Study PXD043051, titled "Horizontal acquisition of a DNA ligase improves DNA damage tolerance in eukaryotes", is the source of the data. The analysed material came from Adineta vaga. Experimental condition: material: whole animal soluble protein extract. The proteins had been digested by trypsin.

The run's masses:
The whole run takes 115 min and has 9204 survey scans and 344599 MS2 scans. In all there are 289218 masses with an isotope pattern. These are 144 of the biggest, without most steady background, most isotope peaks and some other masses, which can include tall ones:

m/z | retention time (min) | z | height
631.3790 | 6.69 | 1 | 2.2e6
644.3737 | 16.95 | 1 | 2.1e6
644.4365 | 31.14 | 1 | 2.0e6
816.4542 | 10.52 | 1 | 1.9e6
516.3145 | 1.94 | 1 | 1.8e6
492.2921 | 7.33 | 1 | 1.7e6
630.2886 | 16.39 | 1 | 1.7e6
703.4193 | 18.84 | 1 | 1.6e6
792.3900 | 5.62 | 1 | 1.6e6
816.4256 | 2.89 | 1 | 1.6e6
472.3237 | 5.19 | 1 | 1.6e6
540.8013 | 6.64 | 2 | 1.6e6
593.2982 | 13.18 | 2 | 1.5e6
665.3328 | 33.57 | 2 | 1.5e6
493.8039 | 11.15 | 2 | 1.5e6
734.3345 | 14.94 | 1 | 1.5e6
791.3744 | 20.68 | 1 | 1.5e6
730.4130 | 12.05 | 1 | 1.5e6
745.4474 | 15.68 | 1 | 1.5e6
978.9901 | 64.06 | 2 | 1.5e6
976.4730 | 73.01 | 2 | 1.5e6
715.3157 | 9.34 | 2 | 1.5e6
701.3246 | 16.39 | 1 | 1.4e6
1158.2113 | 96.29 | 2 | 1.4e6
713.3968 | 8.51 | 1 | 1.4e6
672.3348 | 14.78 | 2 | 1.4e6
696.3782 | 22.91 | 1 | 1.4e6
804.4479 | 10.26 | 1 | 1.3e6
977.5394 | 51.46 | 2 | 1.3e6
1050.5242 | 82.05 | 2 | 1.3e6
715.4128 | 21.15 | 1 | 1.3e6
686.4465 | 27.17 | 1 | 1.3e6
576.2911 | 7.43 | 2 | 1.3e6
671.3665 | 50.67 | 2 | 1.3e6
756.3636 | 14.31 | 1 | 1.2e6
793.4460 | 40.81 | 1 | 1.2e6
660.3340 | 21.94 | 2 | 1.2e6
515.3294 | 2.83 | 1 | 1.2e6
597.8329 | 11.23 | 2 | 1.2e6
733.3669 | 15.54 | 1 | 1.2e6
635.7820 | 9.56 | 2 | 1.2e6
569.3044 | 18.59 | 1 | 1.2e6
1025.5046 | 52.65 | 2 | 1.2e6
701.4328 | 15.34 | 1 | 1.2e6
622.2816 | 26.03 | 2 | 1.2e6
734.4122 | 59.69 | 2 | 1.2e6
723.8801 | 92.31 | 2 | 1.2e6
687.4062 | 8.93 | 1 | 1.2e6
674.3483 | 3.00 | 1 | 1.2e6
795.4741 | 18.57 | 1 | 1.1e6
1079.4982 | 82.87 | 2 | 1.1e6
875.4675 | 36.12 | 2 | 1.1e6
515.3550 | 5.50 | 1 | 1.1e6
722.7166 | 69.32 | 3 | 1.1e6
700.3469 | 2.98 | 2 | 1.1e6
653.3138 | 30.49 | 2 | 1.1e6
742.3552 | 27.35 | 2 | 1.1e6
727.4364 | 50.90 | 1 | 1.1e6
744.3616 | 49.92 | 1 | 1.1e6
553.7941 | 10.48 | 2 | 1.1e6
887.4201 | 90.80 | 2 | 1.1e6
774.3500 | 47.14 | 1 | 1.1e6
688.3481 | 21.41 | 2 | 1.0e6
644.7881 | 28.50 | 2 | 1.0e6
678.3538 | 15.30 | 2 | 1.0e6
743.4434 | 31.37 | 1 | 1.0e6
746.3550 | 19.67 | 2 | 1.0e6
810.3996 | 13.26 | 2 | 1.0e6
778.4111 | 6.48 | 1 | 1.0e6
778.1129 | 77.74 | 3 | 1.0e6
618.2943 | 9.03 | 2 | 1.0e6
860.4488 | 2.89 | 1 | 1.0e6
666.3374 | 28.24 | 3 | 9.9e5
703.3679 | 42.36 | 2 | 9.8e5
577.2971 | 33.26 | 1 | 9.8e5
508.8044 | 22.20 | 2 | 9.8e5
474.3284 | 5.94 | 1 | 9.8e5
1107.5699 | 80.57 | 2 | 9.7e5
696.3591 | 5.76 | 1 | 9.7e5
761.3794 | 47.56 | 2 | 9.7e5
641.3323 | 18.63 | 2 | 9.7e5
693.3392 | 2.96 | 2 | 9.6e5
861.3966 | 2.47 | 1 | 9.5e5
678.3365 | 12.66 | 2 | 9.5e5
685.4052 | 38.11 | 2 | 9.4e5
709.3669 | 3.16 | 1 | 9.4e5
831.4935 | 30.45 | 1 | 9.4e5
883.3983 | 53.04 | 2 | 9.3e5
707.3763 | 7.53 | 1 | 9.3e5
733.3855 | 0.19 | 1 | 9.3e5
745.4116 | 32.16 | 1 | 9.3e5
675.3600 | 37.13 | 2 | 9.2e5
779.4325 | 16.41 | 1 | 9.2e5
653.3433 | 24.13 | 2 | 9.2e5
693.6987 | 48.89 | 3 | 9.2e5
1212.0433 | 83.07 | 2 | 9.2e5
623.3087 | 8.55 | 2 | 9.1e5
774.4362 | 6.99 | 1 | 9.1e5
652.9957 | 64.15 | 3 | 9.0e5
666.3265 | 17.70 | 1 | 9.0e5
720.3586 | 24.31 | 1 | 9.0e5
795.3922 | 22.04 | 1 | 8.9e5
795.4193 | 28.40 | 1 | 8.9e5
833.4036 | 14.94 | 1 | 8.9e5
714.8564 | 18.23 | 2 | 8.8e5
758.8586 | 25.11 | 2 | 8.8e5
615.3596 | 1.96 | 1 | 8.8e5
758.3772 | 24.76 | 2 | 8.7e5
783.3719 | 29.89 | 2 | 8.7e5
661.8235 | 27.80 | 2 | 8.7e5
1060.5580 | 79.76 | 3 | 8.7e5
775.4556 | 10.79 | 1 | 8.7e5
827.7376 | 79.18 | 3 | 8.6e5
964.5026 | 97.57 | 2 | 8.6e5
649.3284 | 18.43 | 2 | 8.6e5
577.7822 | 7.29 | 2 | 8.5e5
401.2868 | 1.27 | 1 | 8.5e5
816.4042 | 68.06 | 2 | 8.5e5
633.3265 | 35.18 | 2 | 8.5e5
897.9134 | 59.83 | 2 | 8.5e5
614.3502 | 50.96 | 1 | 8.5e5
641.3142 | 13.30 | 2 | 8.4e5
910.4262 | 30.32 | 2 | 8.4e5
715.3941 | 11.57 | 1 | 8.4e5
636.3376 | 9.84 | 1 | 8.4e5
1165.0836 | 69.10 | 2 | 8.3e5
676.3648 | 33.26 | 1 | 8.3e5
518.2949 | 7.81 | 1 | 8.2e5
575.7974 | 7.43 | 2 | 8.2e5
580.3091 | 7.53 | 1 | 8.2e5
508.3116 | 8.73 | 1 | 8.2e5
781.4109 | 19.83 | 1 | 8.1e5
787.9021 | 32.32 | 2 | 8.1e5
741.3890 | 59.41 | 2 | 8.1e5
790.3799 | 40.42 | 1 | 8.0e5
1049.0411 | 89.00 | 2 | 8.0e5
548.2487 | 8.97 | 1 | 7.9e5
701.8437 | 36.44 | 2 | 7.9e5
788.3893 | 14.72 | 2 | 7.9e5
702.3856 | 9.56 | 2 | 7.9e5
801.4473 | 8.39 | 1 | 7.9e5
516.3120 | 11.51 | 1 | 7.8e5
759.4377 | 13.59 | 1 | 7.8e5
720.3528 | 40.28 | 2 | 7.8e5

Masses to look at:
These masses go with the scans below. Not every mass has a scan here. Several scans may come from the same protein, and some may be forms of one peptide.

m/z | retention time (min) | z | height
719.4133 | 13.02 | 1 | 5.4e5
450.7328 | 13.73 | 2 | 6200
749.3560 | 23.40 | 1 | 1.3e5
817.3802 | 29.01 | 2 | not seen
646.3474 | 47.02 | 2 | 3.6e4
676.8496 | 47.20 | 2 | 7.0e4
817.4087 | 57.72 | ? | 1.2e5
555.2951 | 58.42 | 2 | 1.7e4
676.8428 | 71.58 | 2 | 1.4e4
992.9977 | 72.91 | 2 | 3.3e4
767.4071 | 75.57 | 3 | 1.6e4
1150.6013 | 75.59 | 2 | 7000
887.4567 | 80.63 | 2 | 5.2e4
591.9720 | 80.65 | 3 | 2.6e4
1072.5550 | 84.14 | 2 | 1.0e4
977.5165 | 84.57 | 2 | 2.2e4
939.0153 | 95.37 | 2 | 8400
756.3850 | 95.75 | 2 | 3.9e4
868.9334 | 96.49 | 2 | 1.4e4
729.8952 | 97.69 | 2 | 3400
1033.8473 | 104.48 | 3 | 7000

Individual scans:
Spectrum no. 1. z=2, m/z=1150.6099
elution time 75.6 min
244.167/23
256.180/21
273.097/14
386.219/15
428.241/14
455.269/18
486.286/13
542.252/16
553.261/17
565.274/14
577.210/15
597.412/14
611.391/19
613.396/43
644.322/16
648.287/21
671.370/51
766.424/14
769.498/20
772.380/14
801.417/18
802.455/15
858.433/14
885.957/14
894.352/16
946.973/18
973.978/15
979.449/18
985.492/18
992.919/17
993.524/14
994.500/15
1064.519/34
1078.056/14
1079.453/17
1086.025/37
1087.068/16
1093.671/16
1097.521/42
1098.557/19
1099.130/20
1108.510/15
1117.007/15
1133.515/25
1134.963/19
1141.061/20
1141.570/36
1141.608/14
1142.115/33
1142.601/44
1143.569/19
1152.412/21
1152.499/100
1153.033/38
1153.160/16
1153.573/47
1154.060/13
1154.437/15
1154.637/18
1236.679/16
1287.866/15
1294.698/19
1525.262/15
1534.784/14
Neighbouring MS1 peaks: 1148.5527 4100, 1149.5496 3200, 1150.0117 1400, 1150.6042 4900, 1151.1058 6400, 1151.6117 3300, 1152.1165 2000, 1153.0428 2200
Proposed peptides:
- RVEIISVNPLDDTFTNPELK, uncertain
Protein: Acetyl-CoA hydrolase (EDS130_LOCUS2980, A0A813QAA4, Adineta ricciae), if the peptide is right
Identified fragments:
486.286,y4
1064.519,y9
256.180,b2
611.391,b5
1236.679,b11
1141.608,precursor-H2O²⁺
1142.115,precursor-NH3²⁺

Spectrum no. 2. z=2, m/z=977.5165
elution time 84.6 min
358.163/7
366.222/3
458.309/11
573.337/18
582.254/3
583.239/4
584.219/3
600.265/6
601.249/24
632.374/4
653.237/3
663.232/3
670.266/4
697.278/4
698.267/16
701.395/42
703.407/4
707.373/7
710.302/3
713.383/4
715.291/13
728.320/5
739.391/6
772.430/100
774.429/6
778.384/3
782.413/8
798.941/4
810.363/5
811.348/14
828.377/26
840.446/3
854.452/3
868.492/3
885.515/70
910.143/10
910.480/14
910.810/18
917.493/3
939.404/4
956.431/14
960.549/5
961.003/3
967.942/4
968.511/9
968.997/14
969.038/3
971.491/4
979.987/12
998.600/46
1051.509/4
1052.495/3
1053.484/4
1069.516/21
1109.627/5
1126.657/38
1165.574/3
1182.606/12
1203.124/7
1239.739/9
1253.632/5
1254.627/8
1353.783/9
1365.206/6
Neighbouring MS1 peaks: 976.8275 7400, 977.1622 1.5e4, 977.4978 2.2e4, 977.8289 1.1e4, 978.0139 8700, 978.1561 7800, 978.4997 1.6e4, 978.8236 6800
Proposed peptides:
- DLQDENLQLLAQDGLLR, secure
Protein: Pyridoxal-dependent decarboxylase domain-containing protein 1 (VCS650_LOCUS11050, A0A814BT79, Adineta steineri)
Identified fragments:
458.309,y4
573.337,y5
701.395,y6
772.430,y7
885.515,y8
998.600,y9
1126.657,y10
1239.739,y11
1353.783,y12
601.249,b5
715.291,b6
828.377,b7
956.431,b8
1069.516,b9
1182.606,b10
1253.632,b11
868.492,y8-NH3
1109.627,y10-NH3
854.452,y15-H2O²⁺
583.239,b5-H2O
584.219,b5-NH3
697.278,b6-H2O
698.267,b6-NH3
810.363,b7-H2O
811.348,b7-NH3
939.404,b8-NH3
1051.509,b9-H2O
1052.495,b9-NH3
1165.574,b10-NH3
968.511,precursor-H2O²⁺
968.997,precursor-NH3²⁺

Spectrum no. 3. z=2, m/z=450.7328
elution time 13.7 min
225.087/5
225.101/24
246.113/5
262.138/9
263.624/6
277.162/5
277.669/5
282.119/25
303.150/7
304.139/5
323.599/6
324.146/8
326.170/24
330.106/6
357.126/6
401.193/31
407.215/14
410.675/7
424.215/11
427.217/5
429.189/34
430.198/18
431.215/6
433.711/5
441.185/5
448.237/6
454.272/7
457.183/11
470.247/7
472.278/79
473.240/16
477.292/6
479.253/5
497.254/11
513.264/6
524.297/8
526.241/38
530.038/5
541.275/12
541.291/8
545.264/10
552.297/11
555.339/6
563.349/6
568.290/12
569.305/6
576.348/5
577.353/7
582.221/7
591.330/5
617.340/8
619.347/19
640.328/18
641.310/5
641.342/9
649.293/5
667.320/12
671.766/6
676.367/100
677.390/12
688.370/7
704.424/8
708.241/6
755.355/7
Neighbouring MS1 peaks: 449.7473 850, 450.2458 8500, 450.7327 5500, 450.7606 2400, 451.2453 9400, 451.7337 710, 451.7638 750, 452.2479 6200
Proposed peptides:
- SHGFPIDK, secure
Protein: Uncharacterized protein (EDS130_LOCUS18839, A0A814MEP7, Adineta ricciae)
Identified fragments:
262.138,y2
472.278,y4
619.347,y5
676.367,y6
407.215,y7²⁺
225.101,b2
282.119,b3
429.189,b4
526.241,b5
263.624,b5²⁺
454.272,y4-H2O
401.193,a4
326.170,int PID
473.240,int FPID

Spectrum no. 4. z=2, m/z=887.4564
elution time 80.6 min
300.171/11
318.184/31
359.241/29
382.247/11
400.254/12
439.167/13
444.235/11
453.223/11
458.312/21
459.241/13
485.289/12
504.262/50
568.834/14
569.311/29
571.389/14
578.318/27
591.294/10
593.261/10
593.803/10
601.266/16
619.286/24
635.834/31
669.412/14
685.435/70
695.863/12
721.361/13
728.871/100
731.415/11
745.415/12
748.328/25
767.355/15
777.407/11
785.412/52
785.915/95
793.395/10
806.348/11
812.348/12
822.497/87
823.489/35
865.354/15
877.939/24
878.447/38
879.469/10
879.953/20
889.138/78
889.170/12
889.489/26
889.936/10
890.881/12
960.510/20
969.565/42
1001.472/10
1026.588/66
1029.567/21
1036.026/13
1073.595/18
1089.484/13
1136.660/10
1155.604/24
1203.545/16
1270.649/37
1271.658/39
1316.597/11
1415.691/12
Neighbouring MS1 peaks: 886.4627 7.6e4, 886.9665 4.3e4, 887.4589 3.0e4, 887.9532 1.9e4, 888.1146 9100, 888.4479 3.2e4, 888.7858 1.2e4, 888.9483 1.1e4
Proposed peptides:
- GFLWDEGFHNLVIAR, secure
Protein: Mannosyl-oligosaccharide glucosidase (XAT740_LOCUS22131, A0A814UCP6, Adineta ricciae)
Identified fragments:
359.241,y3
458.312,y4
571.389,y5
685.435,y6
822.497,y7
969.565,y8
485.289,y8²⁺
1026.588,y9
1155.604,y10
578.318,y10²⁺
1270.649,y11
635.834,y11²⁺
728.871,y12²⁺
785.412,y13²⁺
318.184,b3
504.262,b4
619.286,b5
748.328,b6
1089.484,b9
1203.545,b10
1316.597,b11
1415.691,b12
569.311,y10-H2O²⁺
300.171,b3-H2O
601.266,b5-H2O
593.261,b10-H2O²⁺
591.294,a5
878.447,precursor-H2O²⁺
785.915,y13²⁺ M+1
1271.658,y11 M+1

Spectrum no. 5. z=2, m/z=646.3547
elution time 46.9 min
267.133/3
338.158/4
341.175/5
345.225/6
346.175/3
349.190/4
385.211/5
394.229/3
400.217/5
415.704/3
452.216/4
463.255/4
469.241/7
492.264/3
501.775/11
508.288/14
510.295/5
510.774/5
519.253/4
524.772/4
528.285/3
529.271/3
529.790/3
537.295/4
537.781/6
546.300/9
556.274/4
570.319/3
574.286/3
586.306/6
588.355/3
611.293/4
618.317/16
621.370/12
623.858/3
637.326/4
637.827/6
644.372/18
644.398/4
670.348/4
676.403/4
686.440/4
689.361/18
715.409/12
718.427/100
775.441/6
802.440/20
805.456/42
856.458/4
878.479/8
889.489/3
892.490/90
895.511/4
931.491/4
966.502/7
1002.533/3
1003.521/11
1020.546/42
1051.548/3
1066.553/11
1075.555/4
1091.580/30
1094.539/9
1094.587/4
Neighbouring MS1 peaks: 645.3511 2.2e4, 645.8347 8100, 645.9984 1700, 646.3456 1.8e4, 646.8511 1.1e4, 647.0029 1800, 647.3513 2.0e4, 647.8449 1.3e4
Proposed peptides:
- SLAQSSPLYGVR[+14.0157], probable
Protein: Mannosyl-oligosaccharide glucosidase (XAT740_LOCUS22131, A0A814UCP6, Adineta ricciae)
Identified fragments:
345.225,y3
508.288,y4
621.370,y5
718.427,y6
805.456,y7
892.490,y8
1020.546,y9
510.774,y9²⁺
1091.580,y10
546.300,y10²⁺
400.217,b4
574.286,b6
394.229,y7-H2O²⁺
1002.533,y9-H2O
1003.521,y9-NH3
501.775,y9-H2O²⁺
537.295,y10-H2O²⁺
537.781,y10-NH3²⁺
469.241,b5-H2O
556.274,b6-H2O

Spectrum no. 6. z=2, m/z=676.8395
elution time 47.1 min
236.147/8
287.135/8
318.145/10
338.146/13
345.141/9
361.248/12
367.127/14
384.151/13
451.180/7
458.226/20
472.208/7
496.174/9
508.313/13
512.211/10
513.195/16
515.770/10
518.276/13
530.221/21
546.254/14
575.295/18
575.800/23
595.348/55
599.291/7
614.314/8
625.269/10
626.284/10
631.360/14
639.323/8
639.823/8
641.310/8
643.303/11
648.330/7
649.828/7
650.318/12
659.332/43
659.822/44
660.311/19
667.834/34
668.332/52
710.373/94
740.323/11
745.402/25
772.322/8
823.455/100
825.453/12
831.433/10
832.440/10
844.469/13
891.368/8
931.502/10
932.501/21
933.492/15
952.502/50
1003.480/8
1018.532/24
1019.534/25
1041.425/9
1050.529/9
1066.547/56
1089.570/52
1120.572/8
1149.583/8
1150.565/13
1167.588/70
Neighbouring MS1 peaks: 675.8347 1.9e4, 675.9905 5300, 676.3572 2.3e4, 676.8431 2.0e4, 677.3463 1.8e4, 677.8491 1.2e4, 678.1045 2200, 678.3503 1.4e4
Proposed peptides:
- GQTNELDSFTIK, secure
Protein: Mannosyl-oligosaccharide glucosidase (XAT740_LOCUS22131, A0A814UCP6, Adineta ricciae)
Identified fragments:
361.248,y3
508.313,y4
595.348,y5
710.373,y6
823.455,y7
952.502,y8
1066.547,y9
1167.588,y10
648.330,y11²⁺
287.135,b3
530.221,b5
643.303,b6
1149.583,y10-H2O
1150.565,y10-NH3
575.295,y10-H2O²⁺
639.323,y11-H2O²⁺
639.823,y11-NH3²⁺
384.151,b4-NH3
512.211,b5-H2O
513.195,b5-NH3
626.284,b6-NH3
740.323,b7-H2O
667.834,precursor-H2O²⁺
668.332,precursor-NH3²⁺
345.141,int TNE
451.180,int DSFT
458.226,int TNEL
472.208,int NELD
575.800,y10-H2O²⁺ M+1
Apparently also in the isolation window: YVASSVNLWNAK (2+), giving y4 518.276, y5 631.360, y6 745.402, y7 844.469, y8 931.502, y9 1018.532, y10 1089.570

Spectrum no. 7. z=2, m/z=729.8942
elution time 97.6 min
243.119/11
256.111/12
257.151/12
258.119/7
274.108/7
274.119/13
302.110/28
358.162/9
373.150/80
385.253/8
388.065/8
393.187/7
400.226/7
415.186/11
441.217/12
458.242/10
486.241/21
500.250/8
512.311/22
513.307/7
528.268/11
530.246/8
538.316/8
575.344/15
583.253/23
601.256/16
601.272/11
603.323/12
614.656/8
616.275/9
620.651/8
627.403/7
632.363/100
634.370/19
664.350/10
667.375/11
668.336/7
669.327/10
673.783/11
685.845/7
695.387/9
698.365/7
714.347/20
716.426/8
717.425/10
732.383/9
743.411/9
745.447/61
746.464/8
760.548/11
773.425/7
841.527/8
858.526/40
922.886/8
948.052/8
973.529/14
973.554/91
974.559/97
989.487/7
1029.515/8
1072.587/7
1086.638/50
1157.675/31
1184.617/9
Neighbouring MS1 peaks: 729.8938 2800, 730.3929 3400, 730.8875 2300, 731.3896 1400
Proposed peptides:
- DWAIDIIGEIVSK, secure
Protein: SMP-LTD domain-containing protein (QVE165_LOCUS2240, A0A813QAM1, Adineta steineri)
Identified fragments:
575.344,y5
632.363,y6
745.447,y7
858.526,y8
973.554,y9
1086.638,y10
1157.675,y11
302.110,b2
373.150,b3
486.241,b4
601.256,b5
714.347,b6
583.253,b5-H2O
274.119,a2
458.242,a4
974.559,y9 M+1

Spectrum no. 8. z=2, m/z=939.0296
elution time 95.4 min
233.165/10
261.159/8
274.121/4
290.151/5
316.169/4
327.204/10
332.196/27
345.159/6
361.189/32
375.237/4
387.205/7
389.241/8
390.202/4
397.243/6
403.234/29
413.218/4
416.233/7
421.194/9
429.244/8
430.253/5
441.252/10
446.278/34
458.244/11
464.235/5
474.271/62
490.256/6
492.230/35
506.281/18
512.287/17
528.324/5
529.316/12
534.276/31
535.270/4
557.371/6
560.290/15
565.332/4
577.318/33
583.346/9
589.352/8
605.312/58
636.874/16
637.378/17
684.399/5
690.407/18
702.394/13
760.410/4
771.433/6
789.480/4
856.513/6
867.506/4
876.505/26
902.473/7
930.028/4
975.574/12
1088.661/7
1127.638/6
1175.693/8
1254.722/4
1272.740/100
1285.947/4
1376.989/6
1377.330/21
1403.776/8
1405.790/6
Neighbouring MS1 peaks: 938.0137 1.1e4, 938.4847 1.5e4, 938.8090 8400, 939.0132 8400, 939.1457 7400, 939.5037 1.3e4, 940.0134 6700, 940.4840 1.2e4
Proposed peptides:
- IFAAAMPSLVSVTSLLEK, secure
Protein: CSC1-like protein 2 (XAT740_LOCUS17511, A0A814MWH2, Adineta ricciae)
Identified fragments:
389.241,y3
589.352,y5
690.407,y6
789.480,y7
876.505,y8
975.574,y9
1088.661,y10
1175.693,y11
1272.740,y12
636.874,y12²⁺
1403.776,y13
702.394,y13²⁺
261.159,b2
332.196,b3
403.234,b4
474.271,b5
605.312,b6
902.473,b9
1254.722,y12-H2O
233.165,a2
375.237,a4
446.278,a5
577.318,a6
930.028,precursor-H2O²⁺
274.121,int AAM
290.151,int FAA
345.159,int AAAM
361.189,int FAAA
397.243,int PSLV
583.346,int PSLVSV
637.378,y12²⁺ M+1

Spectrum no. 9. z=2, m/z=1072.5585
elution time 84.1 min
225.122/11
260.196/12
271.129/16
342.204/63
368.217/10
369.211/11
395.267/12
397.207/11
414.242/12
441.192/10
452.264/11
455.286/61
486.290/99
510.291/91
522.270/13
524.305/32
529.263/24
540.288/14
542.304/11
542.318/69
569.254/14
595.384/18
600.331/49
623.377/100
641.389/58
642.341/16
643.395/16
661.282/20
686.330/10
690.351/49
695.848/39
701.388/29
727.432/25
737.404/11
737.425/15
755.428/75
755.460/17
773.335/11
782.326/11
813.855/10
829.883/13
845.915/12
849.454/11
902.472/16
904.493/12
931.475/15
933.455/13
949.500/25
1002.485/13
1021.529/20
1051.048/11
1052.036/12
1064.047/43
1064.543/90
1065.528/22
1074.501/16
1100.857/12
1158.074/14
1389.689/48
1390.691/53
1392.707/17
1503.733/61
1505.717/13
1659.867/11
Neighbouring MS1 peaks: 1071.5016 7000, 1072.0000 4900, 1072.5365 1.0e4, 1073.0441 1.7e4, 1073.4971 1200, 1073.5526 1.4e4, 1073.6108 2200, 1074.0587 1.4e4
Proposed peptides:
- VEIISVNPLDDTFTNPELK, secure
Protein: Acetyl-CoA hydrolase (EDS130_LOCUS2980, A0A813QAA4, Adineta ricciae)
Identified fragments:
260.196,y2
486.290,y4
600.331,y5
701.388,y6
949.500,y8
1064.543,y9
1389.689,y12
1503.733,y13
342.204,b3
455.286,b4
542.318,b5
641.389,b6
755.428,b7
931.475,y8-H2O
686.330,y12-H2O²⁺
524.305,b5-H2O
623.377,b6-H2O
737.425,b7-H2O
727.432,a7
1064.047,precursor-NH3²⁺
1390.691,y12 M+1

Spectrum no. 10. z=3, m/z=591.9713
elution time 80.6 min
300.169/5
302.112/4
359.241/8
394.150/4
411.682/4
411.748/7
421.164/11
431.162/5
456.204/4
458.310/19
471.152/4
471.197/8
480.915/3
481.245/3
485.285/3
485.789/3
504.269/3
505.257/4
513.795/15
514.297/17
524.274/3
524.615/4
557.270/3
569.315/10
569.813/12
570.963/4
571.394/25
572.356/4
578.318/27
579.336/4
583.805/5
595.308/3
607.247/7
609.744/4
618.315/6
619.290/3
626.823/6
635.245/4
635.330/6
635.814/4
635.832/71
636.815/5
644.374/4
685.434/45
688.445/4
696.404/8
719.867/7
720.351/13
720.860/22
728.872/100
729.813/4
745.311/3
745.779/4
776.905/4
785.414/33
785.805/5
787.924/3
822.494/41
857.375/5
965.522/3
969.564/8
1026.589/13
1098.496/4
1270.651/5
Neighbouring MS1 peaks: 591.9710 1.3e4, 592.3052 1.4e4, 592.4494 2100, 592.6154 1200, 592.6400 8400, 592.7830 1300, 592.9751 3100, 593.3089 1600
Same neutral mass as scan 4, at another charge and at about the same time. Shared peaks include scan 4's y8, y8²⁺, y9, y10²⁺, y11, y11²⁺, y12²⁺ and y13²⁺.
Proposed peptides:
- GFLWDEGFHNLVIAR, secure
Protein: Mannosyl-oligosaccharide glucosidase (XAT740_LOCUS22131, A0A814UCP6, Adineta ricciae)
Identified fragments:
359.241,y3
458.310,y4
571.394,y5
685.434,y6
822.494,y7
411.748,y7²⁺
969.564,y8
485.285,y8²⁺
1026.589,y9
513.795,y9²⁺
578.318,y10²⁺
1270.651,y11
635.832,y11²⁺
728.872,y12²⁺
785.414,y13²⁺
504.269,b4
619.290,b5
569.315,y10-H2O²⁺
569.813,y10-NH3²⁺
626.823,y11-H2O²⁺
719.867,y12-H2O²⁺
720.351,y12-NH3²⁺
776.905,y13-NH3²⁺
300.169,b3-H2O
302.112,int WD
471.197,int EGFH
485.789,y8²⁺ M+1
514.297,y9²⁺ M+1

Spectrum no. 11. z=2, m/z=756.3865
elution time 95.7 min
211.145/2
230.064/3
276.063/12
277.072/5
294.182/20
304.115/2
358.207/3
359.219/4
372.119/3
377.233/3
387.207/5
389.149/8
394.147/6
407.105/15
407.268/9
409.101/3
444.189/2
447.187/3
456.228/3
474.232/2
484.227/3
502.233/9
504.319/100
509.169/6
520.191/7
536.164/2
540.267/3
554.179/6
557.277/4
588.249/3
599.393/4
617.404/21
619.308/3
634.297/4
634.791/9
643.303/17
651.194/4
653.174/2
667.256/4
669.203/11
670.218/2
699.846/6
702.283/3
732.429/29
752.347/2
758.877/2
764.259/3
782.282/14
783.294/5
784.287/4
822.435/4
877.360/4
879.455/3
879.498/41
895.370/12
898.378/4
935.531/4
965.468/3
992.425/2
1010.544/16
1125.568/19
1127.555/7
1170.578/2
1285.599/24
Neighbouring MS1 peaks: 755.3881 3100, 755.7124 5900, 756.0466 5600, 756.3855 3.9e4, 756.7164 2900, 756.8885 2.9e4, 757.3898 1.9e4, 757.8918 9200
Proposed peptides:
- LLC[+57.0215]DMFEIPVFK, secure
Protein: SMP-LTD domain-containing protein (QVE165_LOCUS2240, A0A813QAM1, Adineta steineri)
Identified fragments:
294.182,y2
732.429,y6
879.498,y7
1010.544,y8
1125.568,y9
1285.599,y10
643.303,y10²⁺
699.846,y11²⁺
387.207,b3
502.233,b4
358.207,y6-NH3²⁺
634.297,y10-H2O²⁺
634.791,y10-NH3²⁺
484.227,b4-H2O
389.149,int LC[+57.0215]D
394.147,int DMF
407.105,int C[+57.0215]DM
520.191,int LC[+57.0215]DM
554.179,int C[+57.0215]DMF

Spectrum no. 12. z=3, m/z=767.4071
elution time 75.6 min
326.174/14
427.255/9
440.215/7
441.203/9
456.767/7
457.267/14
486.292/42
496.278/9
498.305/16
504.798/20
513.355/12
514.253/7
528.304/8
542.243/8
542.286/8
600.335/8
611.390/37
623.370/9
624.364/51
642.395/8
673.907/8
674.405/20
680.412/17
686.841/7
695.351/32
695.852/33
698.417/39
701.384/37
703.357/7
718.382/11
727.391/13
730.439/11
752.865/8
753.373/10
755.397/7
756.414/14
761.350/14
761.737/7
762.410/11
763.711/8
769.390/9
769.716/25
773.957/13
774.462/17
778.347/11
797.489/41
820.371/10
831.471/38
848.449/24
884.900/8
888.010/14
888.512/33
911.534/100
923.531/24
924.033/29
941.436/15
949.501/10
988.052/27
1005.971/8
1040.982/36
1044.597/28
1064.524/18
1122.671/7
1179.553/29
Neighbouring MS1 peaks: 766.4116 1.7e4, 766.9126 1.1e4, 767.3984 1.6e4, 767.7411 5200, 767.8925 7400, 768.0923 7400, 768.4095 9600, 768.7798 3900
Relative to scan 9, this peptide measures about 156.10 Da heavier. Recurring here: that scan's y4, y5, y6, y8 and y9. Shifted by that mass: scan 9's b3 to 498.305 (b4 here), b4 to 611.390 (b5 here), b5 to 698.417 (b6 here), b6 to 797.489 (b7 here), b7 to 911.534 (b8 here).
Proposed peptides:
- RVEIISVNPLDDTFTNPELK, secure
Protein: Acetyl-CoA hydrolase (EDS130_LOCUS2980, A0A813QAA4, Adineta ricciae)
Identified fragments:
486.292,y4
600.335,y5
701.384,y6
848.449,y7
949.501,y8
1064.524,y9
1179.553,y10
695.351,y12²⁺
498.305,b4
611.390,b5
698.417,b6
797.489,b7
911.534,b8
504.798,b9²⁺
686.841,y12-NH3²⁺
680.412,b6-H2O
496.278,b9-NH3²⁺
718.382,b13-NH3²⁺
761.737,precursor-NH3³⁺
326.174,int PLD
440.215,int NPLD
542.243,int PLDDT
695.852,y12²⁺ M+1
Apparently also in the isolation window: TLLEALDAVIPPSRPTDKPLR (3+), giving b4 457.267, y4 513.355, b5 528.304, b7 756.414

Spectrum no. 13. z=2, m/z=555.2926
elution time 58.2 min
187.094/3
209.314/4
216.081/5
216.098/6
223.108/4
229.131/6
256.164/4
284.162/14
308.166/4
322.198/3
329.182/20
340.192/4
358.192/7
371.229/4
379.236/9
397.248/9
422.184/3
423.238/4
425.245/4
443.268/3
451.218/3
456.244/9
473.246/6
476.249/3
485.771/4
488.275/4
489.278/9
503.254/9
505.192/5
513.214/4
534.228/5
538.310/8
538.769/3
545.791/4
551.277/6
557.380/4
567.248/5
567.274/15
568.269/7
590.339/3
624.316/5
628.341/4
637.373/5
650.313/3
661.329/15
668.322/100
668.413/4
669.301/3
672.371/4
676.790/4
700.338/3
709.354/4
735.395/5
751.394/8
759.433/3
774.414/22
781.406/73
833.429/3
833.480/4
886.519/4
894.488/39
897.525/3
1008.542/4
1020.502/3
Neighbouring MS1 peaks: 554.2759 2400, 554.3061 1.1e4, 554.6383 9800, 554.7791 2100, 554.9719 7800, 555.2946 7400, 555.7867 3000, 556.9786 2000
Proposed peptides:
- TNLITNMFR, probable
Protein: Mannosyl-oligosaccharide glucosidase (XAT740_LOCUS22131, A0A814UCP6, Adineta ricciae)
Identified fragments:
567.274,y4
668.322,y5
781.406,y6
894.488,y7
1008.542,y8
216.098,b2
329.182,b3
650.313,y5-H2O
425.245,b4-NH3

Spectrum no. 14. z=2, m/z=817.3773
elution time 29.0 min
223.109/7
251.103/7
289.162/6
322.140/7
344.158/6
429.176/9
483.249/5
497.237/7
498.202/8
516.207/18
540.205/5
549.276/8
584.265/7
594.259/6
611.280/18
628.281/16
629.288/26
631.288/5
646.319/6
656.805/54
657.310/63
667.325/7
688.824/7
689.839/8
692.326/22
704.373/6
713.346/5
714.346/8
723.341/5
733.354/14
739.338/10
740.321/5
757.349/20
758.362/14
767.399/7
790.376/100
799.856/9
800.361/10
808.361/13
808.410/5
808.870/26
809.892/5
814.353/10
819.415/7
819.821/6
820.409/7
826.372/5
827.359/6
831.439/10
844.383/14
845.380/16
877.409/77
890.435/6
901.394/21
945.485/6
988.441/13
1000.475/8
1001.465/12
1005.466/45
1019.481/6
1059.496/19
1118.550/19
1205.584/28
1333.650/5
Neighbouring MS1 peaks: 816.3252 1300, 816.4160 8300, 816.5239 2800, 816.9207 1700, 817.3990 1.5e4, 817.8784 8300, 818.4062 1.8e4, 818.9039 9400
Proposed peptides:
- GDQQSLQSPGSC[+57.0215]LEK, secure
Protein: Collagen IV NC1 domain-containing protein (EDS130_LOCUS24175, A0A814USB0, Adineta ricciae)
Identified fragments:
549.276,y4
790.376,y7
877.409,y8
1005.466,y9
1118.550,y10
1205.584,y11
1333.650,y12
667.325,y12²⁺
429.176,b4
516.207,b5
629.288,b6
757.349,b7
844.383,b8
988.441,y9-NH3
611.280,b6-H2O
739.338,b7-H2O
740.321,b7-NH3
826.372,b8-H2O
827.359,b8-NH3
808.870,precursor-NH3²⁺
344.158,int QQS
845.380,b8 M+1

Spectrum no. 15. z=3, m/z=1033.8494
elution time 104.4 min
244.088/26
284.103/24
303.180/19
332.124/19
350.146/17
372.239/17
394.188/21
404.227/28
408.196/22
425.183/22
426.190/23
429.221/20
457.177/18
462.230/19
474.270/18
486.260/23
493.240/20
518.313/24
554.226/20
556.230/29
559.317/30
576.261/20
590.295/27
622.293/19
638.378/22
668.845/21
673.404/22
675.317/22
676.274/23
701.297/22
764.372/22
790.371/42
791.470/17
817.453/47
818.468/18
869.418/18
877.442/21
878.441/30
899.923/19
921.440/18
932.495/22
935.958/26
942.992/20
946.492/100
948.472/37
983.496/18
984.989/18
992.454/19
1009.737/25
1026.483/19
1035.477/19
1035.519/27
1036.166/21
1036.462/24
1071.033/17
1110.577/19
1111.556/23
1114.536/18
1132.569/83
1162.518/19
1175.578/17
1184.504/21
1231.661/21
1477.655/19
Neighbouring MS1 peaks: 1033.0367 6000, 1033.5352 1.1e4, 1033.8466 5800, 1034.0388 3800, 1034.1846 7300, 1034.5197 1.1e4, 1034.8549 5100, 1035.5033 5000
Proposed peptides: no reliable match

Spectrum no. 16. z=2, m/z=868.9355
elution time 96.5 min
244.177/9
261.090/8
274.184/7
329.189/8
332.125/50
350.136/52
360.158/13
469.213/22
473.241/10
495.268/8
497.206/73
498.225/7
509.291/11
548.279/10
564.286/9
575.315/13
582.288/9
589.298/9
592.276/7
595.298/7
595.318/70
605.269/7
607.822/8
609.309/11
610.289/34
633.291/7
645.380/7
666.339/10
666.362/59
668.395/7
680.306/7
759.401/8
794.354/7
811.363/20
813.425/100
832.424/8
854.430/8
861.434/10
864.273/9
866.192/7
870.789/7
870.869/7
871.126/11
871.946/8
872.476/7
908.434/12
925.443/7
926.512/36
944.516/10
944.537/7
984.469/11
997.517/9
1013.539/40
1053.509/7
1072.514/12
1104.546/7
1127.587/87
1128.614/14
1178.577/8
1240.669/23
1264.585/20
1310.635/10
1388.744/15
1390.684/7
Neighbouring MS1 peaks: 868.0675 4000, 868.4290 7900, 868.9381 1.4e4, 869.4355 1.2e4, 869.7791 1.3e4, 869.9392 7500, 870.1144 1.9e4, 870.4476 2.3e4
Proposed peptides:
- DSFFINSLFASSFVR, favoured
- DSFFLNSLFASAYVR, outside chance
The fragments do not clearly separate these candidates.
Protein: Acetyl-CoA hydrolase (EDS130_LOCUS2980, A0A813QAA4, Adineta ricciae), if the peptide is right
Identified fragments, taking the likeliest candidate:
274.184,y2
595.318,y5
666.362,y6
813.425,y7
926.512,y8
1013.539,y9
1127.587,y10
564.286,y10²⁺
1240.669,y11
350.136,b3
497.206,b4
610.289,b5
811.363,b7
759.401,y13-NH3²⁺
332.125,b3-H2O
592.276,b5-H2O
1053.509,b9-H2O

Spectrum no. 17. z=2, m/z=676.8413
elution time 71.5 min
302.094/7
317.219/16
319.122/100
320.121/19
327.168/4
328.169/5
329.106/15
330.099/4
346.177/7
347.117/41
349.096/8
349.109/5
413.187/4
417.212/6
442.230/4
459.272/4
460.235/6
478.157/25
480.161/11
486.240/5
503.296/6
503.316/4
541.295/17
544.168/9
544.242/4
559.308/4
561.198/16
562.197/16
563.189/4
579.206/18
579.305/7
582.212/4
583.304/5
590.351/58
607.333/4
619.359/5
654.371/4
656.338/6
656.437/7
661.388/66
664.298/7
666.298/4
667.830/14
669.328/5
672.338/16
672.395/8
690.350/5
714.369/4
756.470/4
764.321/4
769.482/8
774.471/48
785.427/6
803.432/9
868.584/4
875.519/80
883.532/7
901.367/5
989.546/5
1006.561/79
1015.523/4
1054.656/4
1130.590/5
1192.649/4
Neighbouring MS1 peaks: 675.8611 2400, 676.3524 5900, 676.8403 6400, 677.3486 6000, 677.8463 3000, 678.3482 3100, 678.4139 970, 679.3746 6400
Proposed peptides:
- C[+71.0371]WM[+15.9949]ALASSVIGK, outside chance
Protein: Mannosyl-oligosaccharide glucosidase (XAT740_LOCUS22131, A0A814UCP6, Adineta ricciae), if the peptide is right
Identified fragments:
317.219,y3
503.316,y5
590.351,y6
661.388,y7
774.471,y8
579.206,b4
561.198,b4-H2O
667.830,precursor-H2O²⁺

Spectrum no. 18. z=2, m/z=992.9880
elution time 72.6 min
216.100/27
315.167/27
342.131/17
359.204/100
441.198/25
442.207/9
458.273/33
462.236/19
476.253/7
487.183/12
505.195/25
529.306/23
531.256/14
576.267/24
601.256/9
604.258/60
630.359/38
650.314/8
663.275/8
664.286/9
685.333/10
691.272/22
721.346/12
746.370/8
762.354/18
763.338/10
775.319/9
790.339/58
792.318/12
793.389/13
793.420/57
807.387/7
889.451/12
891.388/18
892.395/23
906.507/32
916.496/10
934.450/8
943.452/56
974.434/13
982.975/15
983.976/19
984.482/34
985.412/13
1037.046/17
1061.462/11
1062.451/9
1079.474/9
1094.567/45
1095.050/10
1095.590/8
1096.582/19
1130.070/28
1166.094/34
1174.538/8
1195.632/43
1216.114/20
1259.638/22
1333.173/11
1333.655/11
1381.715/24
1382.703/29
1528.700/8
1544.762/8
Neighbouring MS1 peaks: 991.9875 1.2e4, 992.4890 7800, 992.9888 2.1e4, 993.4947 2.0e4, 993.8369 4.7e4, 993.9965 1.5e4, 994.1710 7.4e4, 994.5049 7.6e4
Proposed peptides: unknown

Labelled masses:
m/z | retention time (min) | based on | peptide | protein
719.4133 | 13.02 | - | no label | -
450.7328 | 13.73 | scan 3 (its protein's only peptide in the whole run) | SHGFPIDK | Uncharacterized protein (A0A814MEP7) (rests on one peptide)
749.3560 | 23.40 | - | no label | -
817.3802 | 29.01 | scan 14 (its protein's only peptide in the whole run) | GDQQSLQSPGSC[+57.0215]LEK | Collagen IV NC1 domain-containing protein (A0A814USB0) (rests on one peptide)
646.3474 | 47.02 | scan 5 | SLAQSSPLYGVR[+14.0157] | Mannosyl-oligosaccharide glucosidase (A0A814UCP6)
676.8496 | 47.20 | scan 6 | GQTNELDSFTIK | Mannosyl-oligosaccharide glucosidase (A0A814UCP6)
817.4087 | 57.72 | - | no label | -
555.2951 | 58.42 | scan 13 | TNLITNMFR | Mannosyl-oligosaccharide glucosidase (A0A814UCP6)
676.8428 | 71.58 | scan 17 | C[+71.0371]WM[+15.9949]ALASSVIGK (only a guess) | Mannosyl-oligosaccharide glucosidase (A0A814UCP6), if the peptide is right
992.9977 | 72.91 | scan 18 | no label | -
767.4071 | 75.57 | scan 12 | RVEIISVNPLDDTFTNPELK | Acetyl-CoA hydrolase (A0A813QAA4)
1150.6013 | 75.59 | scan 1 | RVEIISVNPLDDTFTNPELK (uncertain) | Acetyl-CoA hydrolase (A0A813QAA4), if the peptide is right
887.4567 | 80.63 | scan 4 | GFLWDEGFHNLVIAR | Mannosyl-oligosaccharide glucosidase (A0A814UCP6)
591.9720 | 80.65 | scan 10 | GFLWDEGFHNLVIAR | Mannosyl-oligosaccharide glucosidase (A0A814UCP6)
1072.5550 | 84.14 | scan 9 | VEIISVNPLDDTFTNPELK | Acetyl-CoA hydrolase (A0A813QAA4)
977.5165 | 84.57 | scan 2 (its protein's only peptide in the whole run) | DLQDENLQLLAQDGLLR | Pyridoxal-dependent decarboxylase domain-containing protein 1 (A0A814BT79) (rests on one peptide)
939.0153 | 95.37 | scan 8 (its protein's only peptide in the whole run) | IFAAAMPSLVSVTSLLEK | CSC1-like protein 2 (A0A814MWH2) (rests on one peptide)
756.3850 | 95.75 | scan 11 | LLC[+57.0215]DMFEIPVFK | SMP-LTD domain-containing protein (A0A813QAM1)
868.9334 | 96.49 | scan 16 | DSFFINSLFASSFVR (uncertain) | Acetyl-CoA hydrolase (A0A813QAA4), if the peptide is right
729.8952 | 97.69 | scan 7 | DWAIDIIGEIVSK | SMP-LTD domain-containing protein (A0A813QAM1)
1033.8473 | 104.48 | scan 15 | no label | -

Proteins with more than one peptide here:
- Scans 4, 5, 6, 10 and 13: 4 peptides of Mannosyl-oligosaccharide glucosidase (XAT740_LOCUS22131, A0A814UCP6, Adineta ricciae). These scans cover residues 263-274, 454-468, 747-758 and 806-814 of its 856 residues. Scan 17 may belong here too.
- Scans 7 and 11: 2 peptides of SMP-LTD domain-containing protein (QVE165_LOCUS2240, A0A813QAM1, Adineta steineri). These scans cover residues 629-640 and 887-899 of its 956 residues.
- Scans 9 and 12: 2 peptides of Acetyl-CoA hydrolase (EDS130_LOCUS2980, A0A813QAA4, Adineta ricciae). These scans cover residues 44-63 of its 424 residues. Scans 1 and 16 may belong here too.